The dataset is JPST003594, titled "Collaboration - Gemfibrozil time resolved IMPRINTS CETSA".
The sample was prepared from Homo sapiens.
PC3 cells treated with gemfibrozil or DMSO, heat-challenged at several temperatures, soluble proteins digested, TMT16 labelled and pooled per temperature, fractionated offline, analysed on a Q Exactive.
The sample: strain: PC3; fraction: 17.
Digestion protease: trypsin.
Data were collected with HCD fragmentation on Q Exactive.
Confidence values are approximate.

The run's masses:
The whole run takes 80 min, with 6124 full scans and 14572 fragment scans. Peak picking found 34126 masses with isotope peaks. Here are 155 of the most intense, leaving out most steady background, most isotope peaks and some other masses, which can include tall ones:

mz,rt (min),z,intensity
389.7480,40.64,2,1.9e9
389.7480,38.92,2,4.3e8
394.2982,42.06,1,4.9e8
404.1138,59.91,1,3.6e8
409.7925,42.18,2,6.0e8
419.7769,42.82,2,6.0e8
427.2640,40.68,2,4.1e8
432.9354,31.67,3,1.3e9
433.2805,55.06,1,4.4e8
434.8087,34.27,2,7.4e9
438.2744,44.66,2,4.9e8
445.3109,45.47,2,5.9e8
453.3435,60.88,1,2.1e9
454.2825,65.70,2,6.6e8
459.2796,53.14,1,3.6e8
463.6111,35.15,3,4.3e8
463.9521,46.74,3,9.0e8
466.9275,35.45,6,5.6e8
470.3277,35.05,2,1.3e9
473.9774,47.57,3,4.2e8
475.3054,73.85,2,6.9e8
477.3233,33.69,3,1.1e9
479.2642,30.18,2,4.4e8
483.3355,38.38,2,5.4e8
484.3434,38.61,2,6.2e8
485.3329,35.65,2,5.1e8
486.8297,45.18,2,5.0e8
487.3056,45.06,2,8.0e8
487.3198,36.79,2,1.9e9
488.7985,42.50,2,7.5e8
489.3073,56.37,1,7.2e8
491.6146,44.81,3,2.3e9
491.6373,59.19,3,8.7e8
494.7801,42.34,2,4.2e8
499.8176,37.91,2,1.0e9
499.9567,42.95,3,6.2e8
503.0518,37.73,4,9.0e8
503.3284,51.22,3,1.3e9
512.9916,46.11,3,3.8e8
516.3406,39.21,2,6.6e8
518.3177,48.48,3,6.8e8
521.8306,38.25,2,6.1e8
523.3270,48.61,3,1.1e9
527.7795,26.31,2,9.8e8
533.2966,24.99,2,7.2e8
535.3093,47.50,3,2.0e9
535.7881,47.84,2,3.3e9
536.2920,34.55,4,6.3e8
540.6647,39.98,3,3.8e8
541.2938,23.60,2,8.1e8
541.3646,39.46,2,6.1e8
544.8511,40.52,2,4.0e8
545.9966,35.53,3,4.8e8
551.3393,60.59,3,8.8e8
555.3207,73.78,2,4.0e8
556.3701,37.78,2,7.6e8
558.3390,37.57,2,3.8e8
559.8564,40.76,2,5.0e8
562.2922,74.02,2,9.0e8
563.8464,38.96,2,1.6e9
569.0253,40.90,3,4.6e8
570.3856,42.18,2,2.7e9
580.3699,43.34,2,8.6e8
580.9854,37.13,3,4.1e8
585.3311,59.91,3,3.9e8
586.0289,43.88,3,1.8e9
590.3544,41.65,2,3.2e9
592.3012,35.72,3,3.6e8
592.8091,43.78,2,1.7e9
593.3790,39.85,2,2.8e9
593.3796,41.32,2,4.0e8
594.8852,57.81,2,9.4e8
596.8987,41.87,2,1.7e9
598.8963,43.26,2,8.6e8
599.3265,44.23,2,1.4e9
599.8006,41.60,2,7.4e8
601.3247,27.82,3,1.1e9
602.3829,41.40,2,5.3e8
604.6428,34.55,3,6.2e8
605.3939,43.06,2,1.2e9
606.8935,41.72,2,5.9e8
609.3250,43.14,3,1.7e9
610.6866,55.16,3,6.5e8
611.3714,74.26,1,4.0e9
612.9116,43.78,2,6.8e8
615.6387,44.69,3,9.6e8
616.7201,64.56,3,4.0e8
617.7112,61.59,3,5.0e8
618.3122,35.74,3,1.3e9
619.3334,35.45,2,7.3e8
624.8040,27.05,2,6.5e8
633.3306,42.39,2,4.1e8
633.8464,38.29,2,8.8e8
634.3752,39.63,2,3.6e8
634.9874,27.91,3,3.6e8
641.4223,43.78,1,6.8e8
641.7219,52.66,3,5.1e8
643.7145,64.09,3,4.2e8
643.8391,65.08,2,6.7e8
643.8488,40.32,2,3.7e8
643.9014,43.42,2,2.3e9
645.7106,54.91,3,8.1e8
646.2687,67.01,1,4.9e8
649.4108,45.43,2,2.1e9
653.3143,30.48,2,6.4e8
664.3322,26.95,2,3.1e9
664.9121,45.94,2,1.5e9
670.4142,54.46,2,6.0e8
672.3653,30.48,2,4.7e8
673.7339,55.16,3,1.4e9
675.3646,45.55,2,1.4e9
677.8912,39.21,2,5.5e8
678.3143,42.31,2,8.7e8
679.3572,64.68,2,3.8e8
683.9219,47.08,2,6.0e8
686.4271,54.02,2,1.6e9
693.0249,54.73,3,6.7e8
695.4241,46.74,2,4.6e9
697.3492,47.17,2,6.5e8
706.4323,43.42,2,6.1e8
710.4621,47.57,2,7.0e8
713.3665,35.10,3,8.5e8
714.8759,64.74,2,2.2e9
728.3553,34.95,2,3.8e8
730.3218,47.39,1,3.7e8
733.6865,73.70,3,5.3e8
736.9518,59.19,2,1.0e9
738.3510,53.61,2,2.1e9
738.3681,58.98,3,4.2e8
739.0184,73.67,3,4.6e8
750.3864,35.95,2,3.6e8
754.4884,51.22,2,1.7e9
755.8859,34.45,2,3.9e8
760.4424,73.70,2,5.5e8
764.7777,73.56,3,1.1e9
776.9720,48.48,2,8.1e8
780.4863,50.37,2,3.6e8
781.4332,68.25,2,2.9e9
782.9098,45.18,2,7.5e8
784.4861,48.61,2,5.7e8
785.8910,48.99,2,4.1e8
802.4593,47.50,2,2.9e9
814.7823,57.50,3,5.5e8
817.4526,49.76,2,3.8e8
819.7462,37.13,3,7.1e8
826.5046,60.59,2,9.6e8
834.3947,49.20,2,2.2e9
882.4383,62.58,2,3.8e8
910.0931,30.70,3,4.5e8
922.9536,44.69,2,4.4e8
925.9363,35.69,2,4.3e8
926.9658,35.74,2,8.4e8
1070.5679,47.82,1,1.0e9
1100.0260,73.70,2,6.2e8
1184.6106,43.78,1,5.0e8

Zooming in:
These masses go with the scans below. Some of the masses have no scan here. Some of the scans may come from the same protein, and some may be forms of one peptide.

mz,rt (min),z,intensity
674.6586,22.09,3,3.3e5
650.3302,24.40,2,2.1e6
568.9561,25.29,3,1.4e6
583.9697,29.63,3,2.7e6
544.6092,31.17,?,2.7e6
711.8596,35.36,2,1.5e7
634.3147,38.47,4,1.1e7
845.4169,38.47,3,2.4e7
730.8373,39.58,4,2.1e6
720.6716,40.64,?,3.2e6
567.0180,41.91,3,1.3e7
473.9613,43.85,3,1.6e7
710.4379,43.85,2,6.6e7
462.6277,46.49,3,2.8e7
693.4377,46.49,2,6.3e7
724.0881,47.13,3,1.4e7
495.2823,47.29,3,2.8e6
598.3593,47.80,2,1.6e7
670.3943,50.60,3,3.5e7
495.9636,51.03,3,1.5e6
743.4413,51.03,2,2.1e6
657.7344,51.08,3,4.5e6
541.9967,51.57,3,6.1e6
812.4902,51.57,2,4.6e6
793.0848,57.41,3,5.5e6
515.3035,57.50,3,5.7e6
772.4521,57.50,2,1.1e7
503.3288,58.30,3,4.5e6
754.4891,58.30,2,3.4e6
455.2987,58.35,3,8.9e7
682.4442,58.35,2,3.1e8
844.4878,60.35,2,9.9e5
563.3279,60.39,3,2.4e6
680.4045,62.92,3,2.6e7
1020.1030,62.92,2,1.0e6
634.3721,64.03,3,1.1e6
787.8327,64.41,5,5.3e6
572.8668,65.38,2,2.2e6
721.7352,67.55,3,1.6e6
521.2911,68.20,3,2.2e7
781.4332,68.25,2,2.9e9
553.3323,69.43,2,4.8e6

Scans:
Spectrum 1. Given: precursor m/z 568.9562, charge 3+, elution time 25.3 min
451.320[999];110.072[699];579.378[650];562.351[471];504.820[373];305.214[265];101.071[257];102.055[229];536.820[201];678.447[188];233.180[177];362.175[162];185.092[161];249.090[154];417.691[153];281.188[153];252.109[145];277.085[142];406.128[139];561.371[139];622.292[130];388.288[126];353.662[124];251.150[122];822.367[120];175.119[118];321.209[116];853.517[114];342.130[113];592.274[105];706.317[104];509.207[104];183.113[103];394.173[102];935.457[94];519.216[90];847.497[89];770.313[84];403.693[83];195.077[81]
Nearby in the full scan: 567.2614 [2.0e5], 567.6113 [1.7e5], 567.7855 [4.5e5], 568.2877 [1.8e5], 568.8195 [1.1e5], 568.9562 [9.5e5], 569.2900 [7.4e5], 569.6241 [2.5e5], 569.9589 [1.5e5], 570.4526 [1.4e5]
Ions assigned: 451.320: y1 +K[TMTpro] | 579.378: y2 +Q | 678.447: y3 +V | 277.085: b2 +M[Oxidation]E | 406.128: b3 +E | 519.216: b4 +L | 770.313: b6 +HN | 561.371: y2-H2O | 562.351: y2-NH3 | 342.130: b3-CH4SO | 592.274: b5-CH4SO | 706.317: b6-CH4SO | 249.090: a2 | 251.150: internal LH | 252.109: internal HN | 509.207: internal HNQE | 101.071: Q immonium | 102.055: E immonium | 110.072: H immonium | 305.214: cleaved tag
Assignment: M[Oxidation]EELHNQEVQK[TMTpro]
P(correct): 99%

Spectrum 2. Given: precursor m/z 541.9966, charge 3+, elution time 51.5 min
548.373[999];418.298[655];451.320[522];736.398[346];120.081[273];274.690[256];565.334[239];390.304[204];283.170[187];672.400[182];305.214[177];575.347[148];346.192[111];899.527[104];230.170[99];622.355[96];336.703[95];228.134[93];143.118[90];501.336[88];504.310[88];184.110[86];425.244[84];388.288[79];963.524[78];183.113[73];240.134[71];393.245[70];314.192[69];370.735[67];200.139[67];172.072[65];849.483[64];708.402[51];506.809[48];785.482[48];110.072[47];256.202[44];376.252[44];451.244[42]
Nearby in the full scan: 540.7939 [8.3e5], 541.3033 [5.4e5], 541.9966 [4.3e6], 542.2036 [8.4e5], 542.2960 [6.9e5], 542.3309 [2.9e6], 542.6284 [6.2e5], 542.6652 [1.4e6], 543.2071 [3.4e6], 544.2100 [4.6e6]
Ions assigned: 451.320: y1 +K[TMTpro] | 548.373: y2 +P | 274.690: y2(2+) | 418.298: b1 +[TMTpro]-I | 565.334: b2 +M[Oxidation] | 622.355: b3 +G | 736.398: b4 +N | 849.483: b5 +L | 963.524: b6 +N | 501.336: b2-CH4SO | 672.400: b4-CH4SO | 785.482: b5-CH4SO | 899.527: b6-CH4SO | 390.304: a1 | 708.402: a4 | 172.072: internal GN | 200.139: internal NL-CO | 228.134: internal NL | 305.214: cleaved tag
Assignment: [TMTpro]-IM[Oxidation]GNLNLPK[TMTpro]
P(correct): 99%

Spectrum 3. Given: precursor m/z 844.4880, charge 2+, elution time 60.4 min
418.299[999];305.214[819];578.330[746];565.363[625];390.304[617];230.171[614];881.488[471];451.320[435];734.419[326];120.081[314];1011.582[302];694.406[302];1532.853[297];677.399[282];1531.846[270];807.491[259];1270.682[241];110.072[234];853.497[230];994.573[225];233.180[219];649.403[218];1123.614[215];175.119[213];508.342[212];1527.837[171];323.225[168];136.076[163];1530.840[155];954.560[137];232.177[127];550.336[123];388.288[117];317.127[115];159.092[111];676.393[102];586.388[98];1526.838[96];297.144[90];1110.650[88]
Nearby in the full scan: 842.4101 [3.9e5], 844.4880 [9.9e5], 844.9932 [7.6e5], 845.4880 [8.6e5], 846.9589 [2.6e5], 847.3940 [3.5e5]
Ions assigned: 451.320: y1 +K[TMTpro] | 508.342: y2 +G | 565.363: y3 +G | 694.406: y4 +E | 807.491: y5 +L | 954.560: y6 +F | 1011.582: y7 +G | 1110.650: y8 +V | 1270.682: y9 +C[Carbamidomethyl] | 418.299: b1 +[TMTpro]-I | 578.330: b2 +C[Carbamidomethyl] | 677.399: b3 +V | 734.419: b4 +G | 881.488: b5 +F | 994.573: b6 +L | 1123.614: b7 +E | 676.393: y4-H2O | 390.304: a1 | 550.336: a2 | 649.403: a3 | 853.497: a5 | 317.127: internal C[Carbamidomethyl]VG | 120.081: F immonium | 305.214: cleaved tag
Assignment: [TMTpro]-IC[Carbamidomethyl]VGFLEGGK[TMTpro]
P(correct): 99%

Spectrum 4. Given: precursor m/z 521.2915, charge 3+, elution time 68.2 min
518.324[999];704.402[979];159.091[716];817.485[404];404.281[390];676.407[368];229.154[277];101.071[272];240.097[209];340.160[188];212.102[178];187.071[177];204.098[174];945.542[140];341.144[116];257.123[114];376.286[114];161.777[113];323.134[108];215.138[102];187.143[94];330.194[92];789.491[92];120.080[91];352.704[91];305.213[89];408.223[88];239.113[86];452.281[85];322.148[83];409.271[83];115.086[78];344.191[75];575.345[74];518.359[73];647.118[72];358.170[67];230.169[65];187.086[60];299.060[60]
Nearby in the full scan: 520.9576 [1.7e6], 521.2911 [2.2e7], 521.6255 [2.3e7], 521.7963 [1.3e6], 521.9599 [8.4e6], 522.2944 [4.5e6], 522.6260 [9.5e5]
Ions assigned: 204.098: y2 +AN | 404.281: b1 +[TMTpro]-V | 518.324: b2 +N | 704.402: b3 +W | 817.485: b4 +I | 945.542: b5 +Q | 187.071: y2-NH3 | 257.123: y3-H2O | 376.286: a1 | 676.407: a3 | 789.491: a4 | 187.143: internal TI-CO | 215.138: internal TI | 340.160: internal QQT-H2O | 358.170: internal QQT | 101.071: Q immonium | 159.091: W immonium | 305.213: cleaved tag
Assignment: [TMTpro]-VNWIQQTIAAN
P(correct): 98%

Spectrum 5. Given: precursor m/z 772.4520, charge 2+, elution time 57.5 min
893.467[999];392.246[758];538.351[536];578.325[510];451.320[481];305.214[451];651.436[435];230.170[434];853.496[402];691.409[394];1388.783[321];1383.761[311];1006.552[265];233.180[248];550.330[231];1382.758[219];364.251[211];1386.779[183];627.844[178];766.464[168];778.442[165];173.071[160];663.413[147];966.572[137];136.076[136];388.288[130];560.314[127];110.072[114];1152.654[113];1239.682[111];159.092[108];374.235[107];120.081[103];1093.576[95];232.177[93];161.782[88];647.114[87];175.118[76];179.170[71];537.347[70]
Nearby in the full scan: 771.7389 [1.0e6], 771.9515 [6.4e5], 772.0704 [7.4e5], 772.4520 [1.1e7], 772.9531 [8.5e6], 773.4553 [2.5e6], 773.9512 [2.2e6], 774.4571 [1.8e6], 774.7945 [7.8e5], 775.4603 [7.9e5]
Ions assigned: 451.320: y1 +K[TMTpro] | 538.351: y2 +S | 651.436: y3 +I | 766.464: y4 +D | 853.496: y5 +S | 966.572: y6 +L | 1152.654: y7 +W | 392.246: b1 +[TMTpro]-S | 578.325: b2 +W | 691.409: b3 +L | 778.442: b4 +S | 893.467: b5 +D | 1006.552: b6 +I | 1093.576: b7 +S | 560.314: b2-H2O | 364.251: a1 | 550.330: a2 | 663.413: a3 | 159.092: W immonium | 305.214: cleaved tag
Assignment: [TMTpro]-SWLSDISK[TMTpro]
P(correct): 99%

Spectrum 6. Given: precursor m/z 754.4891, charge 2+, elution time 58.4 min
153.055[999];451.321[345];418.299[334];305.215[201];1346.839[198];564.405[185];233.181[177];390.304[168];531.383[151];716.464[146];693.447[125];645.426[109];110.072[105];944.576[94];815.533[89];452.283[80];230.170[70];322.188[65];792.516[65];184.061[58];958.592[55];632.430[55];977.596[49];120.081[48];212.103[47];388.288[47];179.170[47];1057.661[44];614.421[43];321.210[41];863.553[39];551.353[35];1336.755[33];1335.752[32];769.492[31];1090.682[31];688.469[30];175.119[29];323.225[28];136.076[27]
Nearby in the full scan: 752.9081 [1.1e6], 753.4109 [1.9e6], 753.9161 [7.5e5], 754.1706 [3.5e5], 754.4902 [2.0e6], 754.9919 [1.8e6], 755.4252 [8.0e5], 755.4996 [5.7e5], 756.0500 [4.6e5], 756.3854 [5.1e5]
Ions assigned: 451.321: y1 +K[TMTpro] | 564.405: y2 +L | 693.447: y3 +E | 792.516: y4 +V | 863.553: y5 +A | 977.596: y6 +N | 1090.682: y7 +I | 418.299: b1 +[TMTpro]-L | 531.383: b2 +I | 645.426: b3 +N | 716.464: b4 +A | 815.533: b5 +V | 944.576: b6 +E | 1057.661: b7 +L | 390.304: a1 | 688.469: a4 | 305.215: cleaved tag
Assignment: [TMTpro]-LINAVELK[TMTpro]
P(correct): 99%

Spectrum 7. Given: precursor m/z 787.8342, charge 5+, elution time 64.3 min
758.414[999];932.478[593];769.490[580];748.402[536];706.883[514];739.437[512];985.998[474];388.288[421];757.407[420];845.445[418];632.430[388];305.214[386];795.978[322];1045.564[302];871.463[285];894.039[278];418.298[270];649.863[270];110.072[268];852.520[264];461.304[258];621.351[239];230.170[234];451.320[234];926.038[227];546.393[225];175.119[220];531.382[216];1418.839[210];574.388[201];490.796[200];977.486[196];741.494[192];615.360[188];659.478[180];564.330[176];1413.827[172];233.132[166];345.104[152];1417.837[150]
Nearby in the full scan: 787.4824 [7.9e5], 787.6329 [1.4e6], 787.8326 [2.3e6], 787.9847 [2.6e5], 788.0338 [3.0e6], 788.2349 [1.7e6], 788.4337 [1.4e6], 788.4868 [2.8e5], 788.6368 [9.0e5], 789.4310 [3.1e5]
Ions assigned: 175.119: y1 +R | 758.414: y7 | 845.445: y8 +S | 932.478: y9 +S | 1045.564: y10 +L | 739.437: y11(2+) +K[TMTpro] | 795.978: y12(2+) +I | 852.520: y13(2+) +L | 926.038: y14(2+) +M[Oxidation] | 418.298: b1 +[TMTpro]-I | 531.382: b2 +I | 632.430: b3 +T | 769.490: b4 +H | 490.796: b6(2+) +PN | 564.330: b7(2+) +F | 621.351: b8(2+) +N | 649.863: b9(2+) +G | 706.883: b10(2+) +N | 757.407: b11(2+) +T | 871.463: b13(2+) +LD | 985.998: b15(2+) +ND | 894.039: y14-CH4SO(2+) | 748.402: b11-H2O(2+) | 977.486: b15-NH3(2+) | 741.494: a4 | 345.104: internal DND | 546.393: internal IK[TMTpro] | 659.478: internal LIK[TMTpro] | 110.072: H immonium | 305.214: cleaved tag
Assignment: [TMTpro]-IITHPNFNGNTLDNDIM[Oxidation]LIK[TMTpro]LSSPATLNSR as its M+1 isotope
P(correct): 99%

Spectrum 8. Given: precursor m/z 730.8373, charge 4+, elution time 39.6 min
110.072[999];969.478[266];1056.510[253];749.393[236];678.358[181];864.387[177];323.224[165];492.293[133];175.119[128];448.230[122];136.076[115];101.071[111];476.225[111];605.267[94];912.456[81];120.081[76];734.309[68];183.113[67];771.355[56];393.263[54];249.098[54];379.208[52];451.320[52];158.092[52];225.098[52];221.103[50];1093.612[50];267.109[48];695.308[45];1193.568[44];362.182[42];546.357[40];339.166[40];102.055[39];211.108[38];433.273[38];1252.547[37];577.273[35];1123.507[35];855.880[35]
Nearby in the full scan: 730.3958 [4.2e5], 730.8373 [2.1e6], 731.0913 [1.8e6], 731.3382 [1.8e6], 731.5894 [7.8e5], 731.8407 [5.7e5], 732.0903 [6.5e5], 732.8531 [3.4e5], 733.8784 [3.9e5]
Ions assigned: 175.119: y1 +R | 379.208: y3 +GF | 492.293: y4 +L | 678.358: y6 +GE | 749.393: y7 +A | 912.456: y8 +Y | 969.478: y9 +G | 1056.510: y10 +S | 1193.568: y11 +H | 433.273: b1 +[TMTpro]-Q | 771.355: b11(2+) | 864.387: b13(2+) +AD | 158.092: y1-NH3 | 362.182: y3-NH3 | 855.880: b13-NH3(2+) | 183.113: internal VQ[Ammonia-loss]-CO | 211.108: internal VQ[Ammonia-loss] | 221.103: internal Q[Ammonia-loss]H-CO | 225.098: internal HS | 249.098: internal Q[Ammonia-loss]H | 267.109: internal HE | 101.071: Q immonium | 102.055: E immonium | 110.072: H immonium | 120.081: F immonium | 136.076: Y immonium
Assignment: [TMTpro]-QVQ[Ammonia-loss]HEESTEGEADHSGYAGELGFR
P(correct): 30%

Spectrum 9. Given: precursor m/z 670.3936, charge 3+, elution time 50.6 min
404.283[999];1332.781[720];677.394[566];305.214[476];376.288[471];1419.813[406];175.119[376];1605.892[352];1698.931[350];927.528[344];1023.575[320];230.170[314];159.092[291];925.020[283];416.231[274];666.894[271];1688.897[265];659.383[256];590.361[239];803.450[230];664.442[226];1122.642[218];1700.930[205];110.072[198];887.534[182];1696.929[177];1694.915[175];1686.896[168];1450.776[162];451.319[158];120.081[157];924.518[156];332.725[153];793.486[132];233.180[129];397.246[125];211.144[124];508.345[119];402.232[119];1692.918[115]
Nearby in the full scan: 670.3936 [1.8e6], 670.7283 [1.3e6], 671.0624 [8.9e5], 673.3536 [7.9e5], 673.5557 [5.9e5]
Ions assigned: 175.119: y1 +R | 664.442: y3 +GK[TMTpro] | 332.725: y3(2+) | 793.486: y4 +E | 397.246: y4(2+) | 1023.575: y6 +TE | 1122.642: y7 +V | 1332.781: y9 +PL | 666.894: y9(2+) | 1419.813: y10 +S | 1605.892: y11 +W | 803.450: y11(2+) | 404.283: b1 +[TMTpro]-V | 590.361: b2 +W | 677.394: b3 +S | 887.534: b5 +PL | 659.383: b3-H2O | 376.288: a1 | 211.144: internal PL | 159.092: W immonium | 305.214: cleaved tag
Assignment: [TMTpro]-VWSPLVTEEGK[TMTpro]R
P(correct): 99%

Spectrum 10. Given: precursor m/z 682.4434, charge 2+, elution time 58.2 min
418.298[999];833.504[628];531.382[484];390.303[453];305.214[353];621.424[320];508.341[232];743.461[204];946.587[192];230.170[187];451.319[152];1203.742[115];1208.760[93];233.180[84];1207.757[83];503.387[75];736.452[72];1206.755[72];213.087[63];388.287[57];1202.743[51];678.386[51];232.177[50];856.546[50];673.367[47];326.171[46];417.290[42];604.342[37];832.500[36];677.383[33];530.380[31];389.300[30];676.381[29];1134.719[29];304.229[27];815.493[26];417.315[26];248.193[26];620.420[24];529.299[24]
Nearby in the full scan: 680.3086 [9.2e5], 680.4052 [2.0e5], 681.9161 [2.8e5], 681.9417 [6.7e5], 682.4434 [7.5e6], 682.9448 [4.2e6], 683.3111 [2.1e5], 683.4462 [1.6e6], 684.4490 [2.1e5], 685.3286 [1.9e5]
Ions assigned: 451.319: y1 +K[TMTpro] | 508.341: y2 +G | 621.424: y3 +L | 736.452: y4 +D | 833.504: y5 +P | 946.587: y6 +L | 418.298: b1 +[TMTpro]-I | 531.382: b2 +L | 743.461: b4 +PD | 856.546: b5 +L | 815.493: y5-H2O | 390.303: a1 | 503.387: a2 | 213.087: internal PD | 326.171: internal LPD | 305.214: cleaved tag
Assignment: [TMTpro]-ILPDLGK[TMTpro]
P(correct): 99%

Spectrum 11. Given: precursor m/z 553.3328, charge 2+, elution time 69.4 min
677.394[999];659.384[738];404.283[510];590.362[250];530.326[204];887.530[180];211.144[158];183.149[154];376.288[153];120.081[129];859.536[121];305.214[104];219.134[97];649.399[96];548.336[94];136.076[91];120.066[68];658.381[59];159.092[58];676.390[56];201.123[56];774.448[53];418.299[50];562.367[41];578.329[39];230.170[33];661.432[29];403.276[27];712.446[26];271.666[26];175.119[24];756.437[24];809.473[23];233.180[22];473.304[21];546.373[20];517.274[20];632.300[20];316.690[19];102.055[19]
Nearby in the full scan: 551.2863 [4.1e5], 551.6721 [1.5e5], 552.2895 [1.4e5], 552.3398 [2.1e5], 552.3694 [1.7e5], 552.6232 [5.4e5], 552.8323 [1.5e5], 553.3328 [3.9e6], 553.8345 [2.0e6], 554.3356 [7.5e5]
Against scan 9, this peptide measures about 903.51 Da lighter. Recurring here: scan 9's b1, b2, b3 and b5. Shifted by that mass: that scan's y6 to 120.066 (y1 here), y7 to 219.134 (y2 here).
Ions assigned: 120.066: y1 +T | 219.134: y2 +V | 404.283: b1 +[TMTpro]-V | 590.362: b2 +W | 677.394: b3 +S | 774.448: b4 +P | 887.530: b5 +L | 102.055: y1-H2O | 201.123: y2-H2O | 659.384: b3-H2O | 756.437: b4-H2O | 376.288: a1 | 562.367: a2 | 649.399: a3 | 859.536: a5 | 183.149: internal PL-CO | 211.144: internal PL | 159.092: W immonium | 305.214: cleaved tag
Assignment: [TMTpro]-VWSPLVT
P(correct): 99%

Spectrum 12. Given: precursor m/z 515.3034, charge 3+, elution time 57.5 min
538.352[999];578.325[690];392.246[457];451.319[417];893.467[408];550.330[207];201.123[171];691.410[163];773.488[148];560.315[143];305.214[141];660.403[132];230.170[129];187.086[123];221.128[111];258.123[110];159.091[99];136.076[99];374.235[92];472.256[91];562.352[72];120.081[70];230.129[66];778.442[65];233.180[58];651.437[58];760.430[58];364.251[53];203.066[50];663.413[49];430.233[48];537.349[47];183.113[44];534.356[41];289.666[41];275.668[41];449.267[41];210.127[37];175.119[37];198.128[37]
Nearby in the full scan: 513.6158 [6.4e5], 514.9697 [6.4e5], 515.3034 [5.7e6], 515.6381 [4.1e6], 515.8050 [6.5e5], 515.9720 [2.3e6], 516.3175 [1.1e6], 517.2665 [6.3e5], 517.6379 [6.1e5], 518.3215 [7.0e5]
Same neutral mass as scan 5, in a different charge state and at about the same time. Shared peaks include scan 5's b1, b2, b3, b4, b5, y1, y2 and y3.
Ions assigned: 451.319: y1 +K[TMTpro] | 538.352: y2 +S | 651.437: y3 +I | 392.246: b1 +[TMTpro]-S | 578.325: b2 +W | 691.410: b3 +L | 778.442: b4 +S | 893.467: b5 +D | 560.315: b2-H2O | 760.430: b4-H2O | 364.251: a1 | 550.330: a2 | 663.413: a3 | 183.113: internal LS-H2O | 201.123: internal LS | 203.066: internal SD | 159.091: W immonium | 305.214: cleaved tag
Assignment: [TMTpro]-SWLSDISK[TMTpro]
P(correct): 99%

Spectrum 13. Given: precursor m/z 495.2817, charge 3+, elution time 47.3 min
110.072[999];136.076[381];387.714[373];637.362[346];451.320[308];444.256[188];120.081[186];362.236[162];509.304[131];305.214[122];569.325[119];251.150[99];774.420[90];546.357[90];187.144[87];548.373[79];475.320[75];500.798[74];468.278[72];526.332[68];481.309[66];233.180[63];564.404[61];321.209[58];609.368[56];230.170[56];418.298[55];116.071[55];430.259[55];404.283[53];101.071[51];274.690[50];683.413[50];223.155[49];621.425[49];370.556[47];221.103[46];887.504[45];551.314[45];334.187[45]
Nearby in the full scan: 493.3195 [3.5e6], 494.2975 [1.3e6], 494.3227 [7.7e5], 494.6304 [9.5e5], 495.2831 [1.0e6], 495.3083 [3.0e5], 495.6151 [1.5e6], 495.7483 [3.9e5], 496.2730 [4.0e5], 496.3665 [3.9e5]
Ions assigned: 362.236: b1 +[TMTpro]-G | 509.304: b2 +F | 637.362: b3 +Q | 774.420: b4 +H | 387.714: b4(2+) | 887.504: b5 +L | 444.256: b5(2+) | 500.798: b6(2+) +L | 569.325: b7(2+) +H | 481.309: a2 | 609.368: a3 | 223.155: internal HL-CO | 251.150: internal HL | 101.071: Q immonium | 110.072: H immonium | 120.081: F immonium | 305.214: cleaved tag
Assignment: [TMTpro]-GFQHLLHTLN
P(correct): 98%

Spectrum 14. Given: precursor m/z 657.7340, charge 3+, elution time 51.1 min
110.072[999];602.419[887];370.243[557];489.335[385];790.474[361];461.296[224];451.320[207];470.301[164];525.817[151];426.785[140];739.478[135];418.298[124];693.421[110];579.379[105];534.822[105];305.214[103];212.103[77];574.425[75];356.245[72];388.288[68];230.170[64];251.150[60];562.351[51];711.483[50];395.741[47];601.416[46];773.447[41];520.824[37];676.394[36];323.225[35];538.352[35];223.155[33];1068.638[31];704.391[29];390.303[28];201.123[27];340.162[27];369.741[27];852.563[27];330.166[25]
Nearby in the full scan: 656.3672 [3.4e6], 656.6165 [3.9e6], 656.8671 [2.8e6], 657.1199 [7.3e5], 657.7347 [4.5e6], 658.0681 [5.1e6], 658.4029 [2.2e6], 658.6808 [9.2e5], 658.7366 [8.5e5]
Ions assigned: 451.320: y1 +K[TMTpro] | 579.379: y2 +Q | 693.421: y3 +N | 790.474: y4 +P | 395.741: y4(2+) | 418.298: b1 +[TMTpro]-L | 489.335: b2 +A | 602.419: b3 +L | 739.478: b4 +H | 370.243: b4(2+) | 852.563: b5 +L | 426.785: b5(2+) | 470.301: b6(2+) +S | 1068.638: b7 +E | 534.822: b7(2+) | 562.351: y2-NH3 | 676.394: y3-NH3 | 773.447: y4-NH3 | 461.296: b6-H2O(2+) | 525.817: b7-H2O(2+) | 390.303: a1 | 574.425: a3 | 711.483: a4 | 201.123: internal LS | 212.103: internal PN | 223.155: internal LH-CO | 251.150: internal LH | 330.166: internal LSE | 340.162: internal PNQ | 110.072: H immonium | 305.214: cleaved tag
Assignment: [TMTpro]-LALHLSEIPNQK[TMTpro]
P(correct): 99%

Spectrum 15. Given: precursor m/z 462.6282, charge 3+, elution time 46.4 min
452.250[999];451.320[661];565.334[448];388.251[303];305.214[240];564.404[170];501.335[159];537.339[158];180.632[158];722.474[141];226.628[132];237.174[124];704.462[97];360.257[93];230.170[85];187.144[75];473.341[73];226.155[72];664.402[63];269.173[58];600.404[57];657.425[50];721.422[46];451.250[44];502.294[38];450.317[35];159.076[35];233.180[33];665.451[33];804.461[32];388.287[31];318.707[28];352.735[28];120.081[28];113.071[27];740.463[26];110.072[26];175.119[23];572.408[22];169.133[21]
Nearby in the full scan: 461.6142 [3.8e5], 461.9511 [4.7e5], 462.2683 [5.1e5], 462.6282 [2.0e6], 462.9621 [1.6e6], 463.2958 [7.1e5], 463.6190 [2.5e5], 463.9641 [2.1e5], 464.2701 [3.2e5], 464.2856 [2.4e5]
Ions assigned: 451.320: y1 +K[TMTpro] | 564.404: y2 +L | 665.451: y3 +T | 722.474: y4 +G | 452.250: b1 +[TMTpro]-M[Oxidation] | 565.334: b2 +I | 664.402: b3 +V | 721.422: b4 +G | 704.462: y4-H2O | 352.735: y4-H2O(2+) | 501.335: b2-CH4SO | 600.404: b3-CH4SO | 657.425: b4-CH4SO | 804.461: b5-H2O | 537.339: a2 | 159.076: internal GT | 305.214: cleaved tag
Assignment: [TMTpro]-M[Oxidation]IVGTLK[TMTpro]
P(correct): 99%

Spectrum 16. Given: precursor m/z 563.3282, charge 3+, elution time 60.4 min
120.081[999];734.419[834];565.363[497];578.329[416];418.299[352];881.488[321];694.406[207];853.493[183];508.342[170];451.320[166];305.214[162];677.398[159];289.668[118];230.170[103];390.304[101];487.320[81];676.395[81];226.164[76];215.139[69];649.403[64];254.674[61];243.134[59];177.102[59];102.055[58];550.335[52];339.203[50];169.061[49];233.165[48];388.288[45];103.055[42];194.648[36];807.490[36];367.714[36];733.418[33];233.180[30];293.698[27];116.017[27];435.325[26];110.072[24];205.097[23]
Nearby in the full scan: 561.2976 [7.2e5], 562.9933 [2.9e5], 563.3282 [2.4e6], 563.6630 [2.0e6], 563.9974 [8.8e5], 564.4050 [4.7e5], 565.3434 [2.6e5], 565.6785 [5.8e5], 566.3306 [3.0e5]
The same neutral mass as scan 3, at another charge and at about the same time. The peaks in common include scan 3's b3, b4, b5, y1, y2, y3, y4 and y5.
Ions assigned: 451.320: y1 +K[TMTpro] | 226.164: y1(2+) | 508.342: y2 +G | 254.674: y2(2+) | 565.363: y3 +G | 694.406: y4 +E | 807.490: y5 +L | 418.299: b1 +[TMTpro]-I | 578.329: b2 +C[Carbamidomethyl] | 677.398: b3 +V | 734.419: b4 +G | 881.488: b5 +F | 676.395: y4-H2O | 390.304: a1 | 550.335: a2 | 649.403: a3 | 853.493: a5 | 177.102: internal GF-CO | 205.097: internal GF | 215.139: internal LE-CO | 243.134: internal LE | 102.055: E immonium | 120.081: F immonium | 305.214: cleaved tag
Assignment: [TMTpro]-IC[Carbamidomethyl]VGFLEGGK[TMTpro]
P(correct): 99%

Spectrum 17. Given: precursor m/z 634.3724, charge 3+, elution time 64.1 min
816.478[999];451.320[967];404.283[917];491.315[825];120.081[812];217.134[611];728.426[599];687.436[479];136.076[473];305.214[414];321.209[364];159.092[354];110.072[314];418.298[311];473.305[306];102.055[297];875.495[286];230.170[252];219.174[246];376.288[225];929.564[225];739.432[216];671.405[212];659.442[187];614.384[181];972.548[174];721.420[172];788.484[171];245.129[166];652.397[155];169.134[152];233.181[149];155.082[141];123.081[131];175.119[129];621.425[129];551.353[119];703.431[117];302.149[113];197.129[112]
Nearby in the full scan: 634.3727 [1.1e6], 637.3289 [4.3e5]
Ions assigned: 451.320: y1 +K[TMTpro] | 614.384: y2 +Y | 671.405: y3 +G | 728.426: y4 +G | 875.495: y5 +F | 972.548: y6 +P | 404.283: b1 +[TMTpro]-V | 491.315: b2 +S | 687.436: b4 +PV | 816.478: b5 +E | 929.564: b6 +L | 473.305: b2-H2O | 376.288: a1 | 659.442: a4 | 788.484: a5 | 169.134: internal PV-CO | 197.129: internal PV | 217.134: internal PF-CO | 245.129: internal PF | 302.149: internal PFG | 102.055: E immonium | 120.081: F immonium | 136.076: Y immonium | 305.214: cleaved tag
Assignment: [TMTpro]-VSPVELPFGGYK[TMTpro]
P(correct): 99%

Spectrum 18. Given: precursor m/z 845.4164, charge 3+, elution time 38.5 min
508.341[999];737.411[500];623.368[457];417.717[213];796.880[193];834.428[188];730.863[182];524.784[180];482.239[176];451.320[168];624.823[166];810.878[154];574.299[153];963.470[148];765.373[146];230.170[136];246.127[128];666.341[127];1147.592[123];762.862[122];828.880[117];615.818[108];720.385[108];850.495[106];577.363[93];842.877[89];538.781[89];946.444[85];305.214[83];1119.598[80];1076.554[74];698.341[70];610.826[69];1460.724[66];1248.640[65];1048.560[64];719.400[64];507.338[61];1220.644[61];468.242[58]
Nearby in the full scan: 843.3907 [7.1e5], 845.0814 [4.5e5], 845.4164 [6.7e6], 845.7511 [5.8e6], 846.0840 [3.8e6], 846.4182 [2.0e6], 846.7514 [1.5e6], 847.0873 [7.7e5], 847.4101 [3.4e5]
Ions assigned: 451.320: y1 +K[TMTpro] | 508.341: y2 +G | 623.368: y3 +N[Deamidated] | 737.411: y4 +N | 850.495: y5 +I | 719.400: b3 +[TMTpro]-ERE | 834.428: b4 +D | 417.717: b4(2+) | 963.470: b5 +E | 482.239: b5(2+) | 1076.554: b6 +I | 538.781: b6(2+) | 1147.592: b7 +A | 574.299: b7(2+) | 1248.640: b8 +T | 624.823: b8(2+) | 698.341: b9(2+) +M[Oxidation] | 762.862: b10(2+) +E | 842.877: b11(2+) +C[Carbamidomethyl] | 720.385: y4-NH3 | 946.444: b5-NH3 | 615.818: b8-H2O(2+) | 1460.724: b10-CH4SO | 1048.560: a6 | 1119.598: a7 | 1220.644: a8 | 305.214: cleaved tag
Assignment: [TMTpro]-EREDEIATM[Oxidation]EC[Carbamidomethyl]INN[Deamidated]GK[TMTpro]
P(correct): 99%

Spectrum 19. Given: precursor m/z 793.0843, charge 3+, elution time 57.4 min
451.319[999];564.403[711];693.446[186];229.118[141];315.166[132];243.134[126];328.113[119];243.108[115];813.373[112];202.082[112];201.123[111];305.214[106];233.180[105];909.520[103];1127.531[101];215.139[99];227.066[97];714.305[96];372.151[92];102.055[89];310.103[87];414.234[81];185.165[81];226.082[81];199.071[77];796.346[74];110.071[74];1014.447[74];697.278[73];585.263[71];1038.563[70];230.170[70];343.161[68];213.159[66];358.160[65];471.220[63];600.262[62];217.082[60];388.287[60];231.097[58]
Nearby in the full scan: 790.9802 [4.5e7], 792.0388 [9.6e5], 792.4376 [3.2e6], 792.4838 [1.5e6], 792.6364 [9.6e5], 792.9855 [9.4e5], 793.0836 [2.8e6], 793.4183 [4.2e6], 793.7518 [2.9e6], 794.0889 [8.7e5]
Ions assigned: 451.319: y1 +K[TMTpro] | 564.403: y2 +L | 693.446: y3 +E | 909.520: y5 +DT | 1038.563: y6 +E | 229.118: b2 +VE | 343.161: b3 +N | 471.220: b4 +Q | 600.262: b5 +E | 714.305: b6 +N | 813.373: b7 +V | 1014.447: b9 +SN | 1127.531: b10 +L | 697.278: b6-NH3 | 796.346: b7-NH3 | 201.123: a2 | 315.166: a3 | 185.165: internal LV-CO | 199.071: internal DT-H2O | 202.082: internal SN | 213.159: internal LV | 215.139: internal IE-CO | 217.082: internal DT | 231.097: internal TE | 243.108: internal NQ | 243.134: internal IE | 358.160: internal IED | 372.151: internal ENQ | 414.234: internal VSNL | 102.055: E immonium | 305.214: cleaved tag
Assignment: VENQENVSNLVIEDTELK[TMTpro]
P(correct): 99%

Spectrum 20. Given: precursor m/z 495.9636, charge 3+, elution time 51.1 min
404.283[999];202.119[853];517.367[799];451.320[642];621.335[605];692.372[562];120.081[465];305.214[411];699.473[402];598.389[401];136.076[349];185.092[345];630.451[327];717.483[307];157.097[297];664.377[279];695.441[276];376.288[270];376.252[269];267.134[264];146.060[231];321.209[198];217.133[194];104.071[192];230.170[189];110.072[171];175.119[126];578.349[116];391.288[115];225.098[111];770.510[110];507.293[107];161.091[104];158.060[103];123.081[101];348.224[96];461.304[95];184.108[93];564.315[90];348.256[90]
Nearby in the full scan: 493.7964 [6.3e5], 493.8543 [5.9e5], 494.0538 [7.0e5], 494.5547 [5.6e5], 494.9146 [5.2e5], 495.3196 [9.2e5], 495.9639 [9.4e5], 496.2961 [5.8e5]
Ions assigned: 451.320: y1 +K[TMTpro] | 598.389: y2 +F | 695.441: y3 +P | 348.224: y3(2+) | 376.252: b1 +[TMTpro]-A | 507.293: b2 +M | 564.315: b3 +G | 621.335: b4 +G | 692.372: b5 +A | 348.256: a1 | 664.377: a5 | 120.081: F immonium | 305.214: cleaved tag
Assignment: [TMTpro]-AMGGAVPFK[TMTpro]
P(correct): 99%

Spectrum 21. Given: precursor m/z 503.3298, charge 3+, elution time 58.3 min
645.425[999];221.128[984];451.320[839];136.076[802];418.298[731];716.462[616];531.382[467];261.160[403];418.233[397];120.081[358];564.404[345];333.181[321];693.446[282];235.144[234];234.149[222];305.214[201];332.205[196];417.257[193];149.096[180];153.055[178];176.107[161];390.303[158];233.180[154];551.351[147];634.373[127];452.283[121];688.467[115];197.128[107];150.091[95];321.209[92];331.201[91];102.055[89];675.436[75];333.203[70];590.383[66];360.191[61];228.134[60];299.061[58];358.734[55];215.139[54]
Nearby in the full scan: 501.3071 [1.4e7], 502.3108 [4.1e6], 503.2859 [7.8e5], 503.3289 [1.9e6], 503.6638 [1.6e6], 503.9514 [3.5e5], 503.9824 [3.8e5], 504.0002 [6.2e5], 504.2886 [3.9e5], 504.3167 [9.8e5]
Same neutral mass as scan 6, in a different charge state and at about the same time. Shared peaks include scan 6's b1, b2, b3, b4, y1, y2 and y3.
Ions assigned: 451.320: y1 +K[TMTpro] | 564.404: y2 +L | 693.446: y3 +E | 418.298: b1 +[TMTpro]-L | 531.382: b2 +I | 645.425: b3 +N | 716.462: b4 +A | 675.436: y3-H2O | 390.303: a1 | 688.467: a4 | 228.134: internal IN | 102.055: E immonium | 305.214: cleaved tag
Assignment: [TMTpro]-LINAVELK[TMTpro]
P(correct): 99%

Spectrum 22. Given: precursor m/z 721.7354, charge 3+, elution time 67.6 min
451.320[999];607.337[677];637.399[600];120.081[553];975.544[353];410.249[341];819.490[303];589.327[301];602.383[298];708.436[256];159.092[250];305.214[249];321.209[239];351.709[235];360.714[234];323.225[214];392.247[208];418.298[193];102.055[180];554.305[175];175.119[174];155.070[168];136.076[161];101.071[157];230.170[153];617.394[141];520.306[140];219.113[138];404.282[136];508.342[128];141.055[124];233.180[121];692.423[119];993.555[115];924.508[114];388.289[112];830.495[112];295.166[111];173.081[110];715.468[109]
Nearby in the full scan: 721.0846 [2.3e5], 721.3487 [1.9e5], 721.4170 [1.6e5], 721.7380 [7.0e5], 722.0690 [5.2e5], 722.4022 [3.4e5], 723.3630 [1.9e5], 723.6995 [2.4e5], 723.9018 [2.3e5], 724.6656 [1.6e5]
Ions assigned: 451.320: y1 +K[TMTpro] | 637.399: y2 +W | 708.436: y3 +A | 924.508: y5 +SE | 392.247: b1 +[TMTpro]-S | 520.306: b2 +Q | 607.337: b3 +S | 819.490: b5 +IV | 993.555: b7 +SS | 589.327: b3-H2O | 975.544: b7-H2O | 101.071: Q immonium | 102.055: E immonium | 120.081: F immonium | 159.092: W immonium | 305.214: cleaved tag
Assignment: [TMTpro]-SQSIVSSVFSEAWK[TMTpro]
P(correct): 99%

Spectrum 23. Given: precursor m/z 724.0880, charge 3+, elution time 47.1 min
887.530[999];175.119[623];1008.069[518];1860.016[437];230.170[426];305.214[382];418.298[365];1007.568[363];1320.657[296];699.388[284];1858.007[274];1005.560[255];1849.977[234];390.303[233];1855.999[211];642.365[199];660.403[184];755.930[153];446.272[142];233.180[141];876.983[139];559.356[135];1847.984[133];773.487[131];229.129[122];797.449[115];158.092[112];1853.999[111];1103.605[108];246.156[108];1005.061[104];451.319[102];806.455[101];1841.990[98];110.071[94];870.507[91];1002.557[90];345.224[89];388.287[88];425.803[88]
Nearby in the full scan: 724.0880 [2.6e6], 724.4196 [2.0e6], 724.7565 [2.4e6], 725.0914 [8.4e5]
Ions assigned: 175.119: y1 +R | 246.156: y2 +A | 345.224: y3 +V | 446.272: y4 +T | 559.356: y5 +L | 660.403: y6 +T | 773.487: y7 +L | 887.530: y8 +N | 1002.557: y9 +D | 1103.605: y10 +T | 1320.657: y12 +GC[Carbamidomethyl] | 876.983: y13(2+) +K[TMTpro] | 418.298: b1 +[TMTpro]-I | 425.803: b2(2+) +K[TMTpro] | 642.365: b6(2+) | 699.388: b7(2+) +N | 755.930: b8(2+) +L | 806.455: b9(2+) +T | 158.092: y1-NH3 | 229.129: y2-NH3 | 870.507: y8-NH3 | 797.449: b9-H2O(2+) | 390.303: a1 | 305.214: cleaved tag
Assignment: [TMTpro]-IK[TMTpro]GC[Carbamidomethyl]TDNLTLTVAR
P(correct): 99%

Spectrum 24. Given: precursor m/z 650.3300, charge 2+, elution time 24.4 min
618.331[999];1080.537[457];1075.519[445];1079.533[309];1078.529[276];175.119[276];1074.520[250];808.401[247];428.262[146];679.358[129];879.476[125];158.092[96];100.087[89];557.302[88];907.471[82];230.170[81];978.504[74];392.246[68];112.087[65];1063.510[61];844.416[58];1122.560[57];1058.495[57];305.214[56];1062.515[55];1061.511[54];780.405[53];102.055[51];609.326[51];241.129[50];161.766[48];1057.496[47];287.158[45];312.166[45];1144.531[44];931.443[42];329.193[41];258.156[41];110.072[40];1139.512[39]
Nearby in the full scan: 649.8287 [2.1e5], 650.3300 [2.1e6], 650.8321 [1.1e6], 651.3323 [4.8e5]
Ions assigned: 175.119: y1 +R | 392.246: b1 +[TMTpro]-S | 679.358: b4 +TGE | 808.401: b5 +E | 907.471: b6 +V | 978.504: b7 +A | 158.092: y1-NH3 | 258.156: y2-CH4SO | 329.193: y3-CH4SO | 428.262: y4-CH4SO | 557.302: y5-CH4SO | 844.416: y8-CH4SO | 780.405: a5 | 879.476: a6 | 618.331: precursor-CH4SO(2+) | 102.055: E immonium | 112.087: R-NH3 immonium | 305.214: cleaved tag
Assignment: [TMTpro]-STGEEVAM[Oxidation]R
P(correct): 99%

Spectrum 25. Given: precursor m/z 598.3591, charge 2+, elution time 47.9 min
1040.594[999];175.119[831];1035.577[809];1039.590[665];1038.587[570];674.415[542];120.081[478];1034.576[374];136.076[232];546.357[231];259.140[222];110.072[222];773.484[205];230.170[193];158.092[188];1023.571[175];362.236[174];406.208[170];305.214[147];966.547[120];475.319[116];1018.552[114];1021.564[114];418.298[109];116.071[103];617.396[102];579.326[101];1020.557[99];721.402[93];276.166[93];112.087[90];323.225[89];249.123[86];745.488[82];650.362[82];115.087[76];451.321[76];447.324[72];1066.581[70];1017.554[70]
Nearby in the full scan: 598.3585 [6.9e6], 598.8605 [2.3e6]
Ions assigned: 175.119: y1 +R | 276.166: y2 +T | 579.326: y5 +GVF | 650.362: y6 +A | 721.402: y7 +A | 362.236: b1 +[TMTpro]-G | 475.319: b2 +L | 546.357: b3 +A | 617.396: b4 +A | 674.415: b5 +G | 773.484: b6 +V | 158.092: y1-NH3 | 259.140: y2-NH3 | 406.208: y3-NH3 | 447.324: a2 | 745.488: a6 | 112.087: R-NH3 immonium | 120.081: F immonium | 305.214: cleaved tag
Assignment: [TMTpro]-GLAAGVFTR
P(correct): 99%

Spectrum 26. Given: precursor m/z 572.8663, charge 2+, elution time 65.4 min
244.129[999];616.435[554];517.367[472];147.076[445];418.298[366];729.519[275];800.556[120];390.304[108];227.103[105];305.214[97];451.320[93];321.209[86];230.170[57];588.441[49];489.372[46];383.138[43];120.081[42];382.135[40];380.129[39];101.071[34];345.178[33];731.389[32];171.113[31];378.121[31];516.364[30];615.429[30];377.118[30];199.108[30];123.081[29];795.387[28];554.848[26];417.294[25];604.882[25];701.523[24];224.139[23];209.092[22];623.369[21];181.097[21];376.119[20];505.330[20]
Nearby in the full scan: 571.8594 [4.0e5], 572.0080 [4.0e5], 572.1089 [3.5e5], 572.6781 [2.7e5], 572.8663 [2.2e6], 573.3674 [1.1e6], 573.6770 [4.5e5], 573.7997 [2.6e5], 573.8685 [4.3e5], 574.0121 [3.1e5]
Ions assigned: 147.076: y1 +Q | 244.129: y2 +P | 345.178: y3 +T | 418.298: b1 +[TMTpro]-L | 517.367: b2 +V | 616.435: b3 +V | 729.519: b4 +L | 800.556: b5 +A | 227.103: y2-NH3 | 390.304: a1 | 489.372: a2 | 588.441: a3 | 701.523: a4 | 171.113: internal TP-CO | 181.097: internal TP-H2O | 199.108: internal TP | 101.071: Q immonium | 305.214: cleaved tag
Assignment: [TMTpro]-LVVLATPQ
P(correct): 99%

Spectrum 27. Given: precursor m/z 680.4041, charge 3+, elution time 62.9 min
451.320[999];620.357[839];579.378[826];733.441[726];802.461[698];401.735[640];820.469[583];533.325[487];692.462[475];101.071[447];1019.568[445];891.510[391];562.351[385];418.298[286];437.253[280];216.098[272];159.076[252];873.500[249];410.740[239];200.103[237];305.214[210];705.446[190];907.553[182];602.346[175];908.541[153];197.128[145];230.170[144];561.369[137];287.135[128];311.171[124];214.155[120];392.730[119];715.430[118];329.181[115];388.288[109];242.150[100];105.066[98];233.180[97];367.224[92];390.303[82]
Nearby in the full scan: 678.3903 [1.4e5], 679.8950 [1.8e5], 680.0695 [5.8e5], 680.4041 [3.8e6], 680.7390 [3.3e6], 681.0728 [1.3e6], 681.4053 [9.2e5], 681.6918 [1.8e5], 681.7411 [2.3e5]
Ions assigned: 451.320: y1 +K[TMTpro] | 579.378: y2 +Q | 692.462: y3 +L | 907.553: y5 +SQ | 418.298: b1 +[TMTpro]-I | 533.325: b2 +D | 620.357: b3 +S | 733.441: b4 +L | 820.469: b5 +S | 891.510: b6 +A | 1019.568: b7 +Q | 561.369: y2-H2O | 562.351: y2-NH3 | 602.346: b3-H2O | 715.430: b4-H2O | 802.461: b5-H2O | 873.500: b6-H2O | 390.303: a1 | 705.446: a4 | 159.076: internal SA | 200.103: internal AQ | 214.155: internal QL-CO | 216.098: internal SQ | 242.150: internal QL | 287.135: internal SAQ | 311.171: internal QLS-H2O | 329.181: internal QLS | 101.071: Q immonium | 305.214: cleaved tag
Assignment: [TMTpro]-IDSLSAQLSQLQK[TMTpro]
P(correct): 99%

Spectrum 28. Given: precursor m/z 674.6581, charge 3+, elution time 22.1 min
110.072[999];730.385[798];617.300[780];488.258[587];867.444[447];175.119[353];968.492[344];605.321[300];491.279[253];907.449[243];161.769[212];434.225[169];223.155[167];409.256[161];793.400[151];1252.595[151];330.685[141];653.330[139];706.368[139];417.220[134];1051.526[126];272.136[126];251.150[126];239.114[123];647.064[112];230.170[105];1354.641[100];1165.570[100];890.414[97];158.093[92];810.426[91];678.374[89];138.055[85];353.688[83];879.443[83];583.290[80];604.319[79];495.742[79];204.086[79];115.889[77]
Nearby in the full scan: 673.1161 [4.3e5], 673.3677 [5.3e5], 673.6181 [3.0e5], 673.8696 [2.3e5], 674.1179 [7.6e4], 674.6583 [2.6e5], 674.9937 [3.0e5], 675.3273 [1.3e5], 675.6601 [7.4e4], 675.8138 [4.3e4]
Ions assigned: 175.119: y1 +R | 417.220: y3 +QN | 488.258: y4 +A | 617.300: y5 +E | 730.385: y6 +L | 867.444: y7 +H | 434.225: y7(2+) | 968.492: y8 +T | 491.279: b2 +[TMTpro]-GE | 605.321: b3 +N | 706.368: b4 +T | 793.400: b5 +S | 907.449: b6 +N | 158.093: y1-NH3 | 272.136: y2-NH3 | 1051.526: y9-CH4SO | 1165.570: y10-CH4SO | 890.414: b6-NH3 | 678.374: a4 | 653.330: precursor-CH4SO(3+) | 223.155: internal HL-CO | 239.114: internal TH | 251.150: internal HL | 110.072: H immonium
Assignment: [TMTpro]-GENTSNM[Oxidation]THLEAQNR
P(correct): 99%

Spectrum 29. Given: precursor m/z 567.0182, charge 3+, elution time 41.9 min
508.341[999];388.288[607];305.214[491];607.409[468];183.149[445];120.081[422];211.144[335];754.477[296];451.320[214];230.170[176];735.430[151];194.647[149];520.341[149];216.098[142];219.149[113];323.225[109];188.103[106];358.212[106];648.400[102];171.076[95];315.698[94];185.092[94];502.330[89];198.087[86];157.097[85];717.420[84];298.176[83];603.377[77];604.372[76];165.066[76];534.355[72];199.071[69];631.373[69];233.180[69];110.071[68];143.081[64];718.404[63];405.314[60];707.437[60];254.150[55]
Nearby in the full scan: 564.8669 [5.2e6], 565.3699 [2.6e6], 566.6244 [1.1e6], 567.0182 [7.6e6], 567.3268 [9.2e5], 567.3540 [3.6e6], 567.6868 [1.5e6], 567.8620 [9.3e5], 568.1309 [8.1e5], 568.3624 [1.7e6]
Ions assigned: 451.320: y1 +K[TMTpro] | 508.341: y2 +G | 607.409: y3 +V | 754.477: y4 +F | 216.098: b2 +NT | 648.400: b3 +K[TMTpro] | 735.430: b4 +S | 198.087: b2-H2O | 199.071: b2-NH3 | 631.373: b3-NH3 | 315.698: b3-H2O(2+) | 717.420: b4-H2O | 718.404: b4-NH3 | 188.103: a2 | 707.437: a4 | 157.097: internal VG | 183.149: internal PL-CO | 185.092: internal SP | 211.144: internal PL | 298.176: internal SPL | 358.212: internal PLF | 502.330: internal K[TMTpro]S-H2O | 520.341: internal K[TMTpro]S | 534.355: internal TK[TMTpro] | 120.081: F immonium | 305.214: cleaved tag
Assignment: NTK[TMTpro]SPLFVGK[TMTpro]
P(correct): 99%

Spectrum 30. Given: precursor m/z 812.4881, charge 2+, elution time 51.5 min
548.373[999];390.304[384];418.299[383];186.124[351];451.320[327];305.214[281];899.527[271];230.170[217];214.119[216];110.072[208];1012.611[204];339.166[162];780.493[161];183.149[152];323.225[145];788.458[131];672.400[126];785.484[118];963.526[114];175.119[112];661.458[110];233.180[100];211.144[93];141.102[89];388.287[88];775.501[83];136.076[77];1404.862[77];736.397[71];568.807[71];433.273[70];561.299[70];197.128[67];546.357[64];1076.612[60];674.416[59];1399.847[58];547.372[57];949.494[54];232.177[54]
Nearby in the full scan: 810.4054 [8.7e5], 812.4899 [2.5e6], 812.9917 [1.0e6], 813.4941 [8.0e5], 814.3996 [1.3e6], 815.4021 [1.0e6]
The same neutral mass as scan 2, in a different charge state and at about the same time. Shared peaks include scan 2's b1, b4, b6, y1 and y2.
Ions assigned: 451.320: y1 +K[TMTpro] | 548.373: y2 +P | 661.458: y3 +L | 775.501: y4 +N | 418.299: b1 +[TMTpro]-I | 736.397: b4 +M[Oxidation]GN | 963.526: b6 +LN | 1076.612: b7 +L | 672.400: b4-CH4SO | 785.484: b5-CH4SO | 899.527: b6-CH4SO | 1012.611: b7-CH4SO | 390.304: a1 | 780.493: precursor-CH4SO(2+) | 305.214: cleaved tag
Assignment: [TMTpro]-IM[Oxidation]GNLNLPK[TMTpro]
P(correct): 99%

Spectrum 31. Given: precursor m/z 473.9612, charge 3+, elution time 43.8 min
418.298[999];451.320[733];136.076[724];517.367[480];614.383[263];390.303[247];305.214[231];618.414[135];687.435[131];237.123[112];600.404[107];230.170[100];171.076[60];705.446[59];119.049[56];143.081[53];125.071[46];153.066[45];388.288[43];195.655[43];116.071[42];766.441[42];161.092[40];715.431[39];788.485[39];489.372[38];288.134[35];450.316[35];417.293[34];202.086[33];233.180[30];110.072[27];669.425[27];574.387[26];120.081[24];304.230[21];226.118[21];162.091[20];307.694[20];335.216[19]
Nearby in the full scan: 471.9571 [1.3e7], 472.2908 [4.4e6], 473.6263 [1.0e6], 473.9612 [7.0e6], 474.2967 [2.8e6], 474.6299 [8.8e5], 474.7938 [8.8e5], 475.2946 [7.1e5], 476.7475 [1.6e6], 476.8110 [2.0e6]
Ions assigned: 451.320: y1 +K[TMTpro] | 614.383: y2 +Y | 307.694: y2(2+) | 715.431: y3 +T | 418.298: b1 +[TMTpro]-I | 517.367: b2 +V | 618.414: b3 +T | 705.446: b4 +S | 600.404: b3-H2O | 687.435: b4-H2O | 788.485: b5-H2O | 390.303: a1 | 489.372: a2 | 136.076: Y immonium | 305.214: cleaved tag
Assignment: [TMTpro]-IVTSTYK[TMTpro]
P(correct): 99%

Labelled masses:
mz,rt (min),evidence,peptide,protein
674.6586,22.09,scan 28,[TMTpro]-GENTSNM[Oxidation]THLEAQNR,PDLIM1
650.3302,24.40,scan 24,[TMTpro]-STGEEVAM[Oxidation]R,LMNA
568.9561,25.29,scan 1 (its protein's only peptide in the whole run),M[Oxidation]EELHNQEVQK[TMTpro],NONO (rests on one peptide)
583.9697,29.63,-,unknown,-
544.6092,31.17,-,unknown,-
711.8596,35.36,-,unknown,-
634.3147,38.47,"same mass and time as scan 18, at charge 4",[TMTpro]-EREDEIATM[Oxidation]EC[Carbamidomethyl]INN[Deamidated]GK[TMTpro],ALDH9A1
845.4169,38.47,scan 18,[TMTpro]-EREDEIATM[Oxidation]EC[Carbamidomethyl]INN[Deamidated]GK[TMTpro],ALDH9A1
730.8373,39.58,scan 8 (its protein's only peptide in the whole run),[TMTpro]-QVQ[Ammonia-loss]HEESTEGEADHSGYAGELGFR (only a guess),"UFD1, if the peptide is right (rests on one peptide)"
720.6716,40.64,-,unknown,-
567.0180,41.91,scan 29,NTK[TMTpro]SPLFVGK[TMTpro],"SERPINA1 of Bos taurus, a contaminant"
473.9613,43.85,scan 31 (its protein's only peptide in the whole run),[TMTpro]-IVTSTYK[TMTpro],CTSZ (rests on one peptide)
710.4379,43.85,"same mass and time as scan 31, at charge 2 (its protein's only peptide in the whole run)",[TMTpro]-IVTSTYK[TMTpro],CTSZ (rests on one peptide)
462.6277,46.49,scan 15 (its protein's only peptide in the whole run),[TMTpro]-M[Oxidation]IVGTLK[TMTpro],LSM8 (rests on one peptide)
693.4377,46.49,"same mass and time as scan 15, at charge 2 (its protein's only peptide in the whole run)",[TMTpro]-M[Oxidation]IVGTLK[TMTpro],LSM8 (rests on one peptide)
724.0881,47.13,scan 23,[TMTpro]-IK[TMTpro]GC[Carbamidomethyl]TDNLTLTVAR,PDLIM1
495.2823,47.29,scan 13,[TMTpro]-GFQHLLHTLN,"SERPINA1 of Bos taurus, a contaminant"
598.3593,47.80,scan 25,[TMTpro]-GLAAGVFTR,ALDH9A1
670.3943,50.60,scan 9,[TMTpro]-VWSPLVTEEGK[TMTpro]R,PDLIM1
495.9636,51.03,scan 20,[TMTpro]-AMGGAVPFK[TMTpro],PSPH
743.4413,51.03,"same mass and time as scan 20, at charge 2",[TMTpro]-AMGGAVPFK[TMTpro],PSPH
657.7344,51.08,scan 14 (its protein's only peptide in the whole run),[TMTpro]-LALHLSEIPNQK[TMTpro],MAPDA (rests on one peptide)
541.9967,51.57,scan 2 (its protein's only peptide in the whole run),[TMTpro]-IM[Oxidation]GNLNLPK[TMTpro],ETHE1 (rests on one peptide)
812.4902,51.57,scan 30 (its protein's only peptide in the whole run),[TMTpro]-IM[Oxidation]GNLNLPK[TMTpro],ETHE1 (rests on one peptide)
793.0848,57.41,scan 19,VENQENVSNLVIEDTELK[TMTpro],CAP1
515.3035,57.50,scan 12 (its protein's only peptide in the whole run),[TMTpro]-SWLSDISK[TMTpro],OGFOD1 (rests on one peptide)
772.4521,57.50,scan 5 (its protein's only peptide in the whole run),[TMTpro]-SWLSDISK[TMTpro],OGFOD1 (rests on one peptide)
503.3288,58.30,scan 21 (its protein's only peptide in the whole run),[TMTpro]-LINAVELK[TMTpro],MARS1 (rests on one peptide)
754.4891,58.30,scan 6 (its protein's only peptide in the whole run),[TMTpro]-LINAVELK[TMTpro],MARS1 (rests on one peptide)
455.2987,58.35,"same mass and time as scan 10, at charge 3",[TMTpro]-ILPDLGK[TMTpro],"SERPINA1 of Bos taurus, a contaminant"
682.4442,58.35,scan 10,[TMTpro]-ILPDLGK[TMTpro],"SERPINA1 of Bos taurus, a contaminant"
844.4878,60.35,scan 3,[TMTpro]-IC[Carbamidomethyl]VGFLEGGK[TMTpro],"Trypsin (P00761) of Sus scrofa, a contaminant"
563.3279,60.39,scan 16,[TMTpro]-IC[Carbamidomethyl]VGFLEGGK[TMTpro],"Trypsin (P00761) of Sus scrofa, a contaminant"
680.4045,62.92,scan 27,[TMTpro]-IDSLSAQLSQLQK[TMTpro],LMNA
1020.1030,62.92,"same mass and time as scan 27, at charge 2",[TMTpro]-IDSLSAQLSQLQK[TMTpro],LMNA
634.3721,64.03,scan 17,[TMTpro]-VSPVELPFGGYK[TMTpro],ALDH9A1
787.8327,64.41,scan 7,[TMTpro]-IITHPNFNGNTLDNDIM[Oxidation]LIK[TMTpro]LSSPATLNSR as its M+1 isotope,"Trypsin (P00761) of Sus scrofa, a contaminant"
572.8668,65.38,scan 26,[TMTpro]-LVVLATPQ,GYG1
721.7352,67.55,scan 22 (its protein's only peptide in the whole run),[TMTpro]-SQSIVSSVFSEAWK[TMTpro],RAPH1 (rests on one peptide)
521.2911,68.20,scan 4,[TMTpro]-VNWIQQTIAAN,"Trypsin (P00761) of Sus scrofa, a contaminant"
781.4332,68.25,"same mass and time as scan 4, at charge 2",[TMTpro]-VNWIQQTIAAN,"Trypsin (P00761) of Sus scrofa, a contaminant"
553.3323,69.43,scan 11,[TMTpro]-VWSPLVT,PDLIM1

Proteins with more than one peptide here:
- Scans 3, 4, 7 and 16: 3 peptides of Trypsin (P00761, Sus scrofa), a common contaminant. These scans cover residues 78-107, 169-178 and 221-231 of its 231 residues.
- Scans 9, 11, 23 and 28: 4 peptides of PDZ and LIM domain protein 1 (PDLIM1, O00151). These scans cover residues 55-83 and 88-99 of its 329 residues.
- Scans 10, 13 and 29: 3 peptides of Alpha-1-antiproteinase (SERPINA1, P34955, Bos taurus), a common contaminant. These scans cover residues 117-126, 275-281 and 400-409 of its 416 residues.
- Scans 17, 18 and 25: 3 peptides of 4-trimethylaminobutyraldehyde dehydrogenase (ALDH9A1, P49189). These scans cover residues 86-101, 418-426 and 450-461 of its 494 residues.
- Scans 24 and 27: 2 peptides of Prelamin-A/C (LMNA, P02545). These scans cover residues 299-311 and 533-541 of its 664 residues.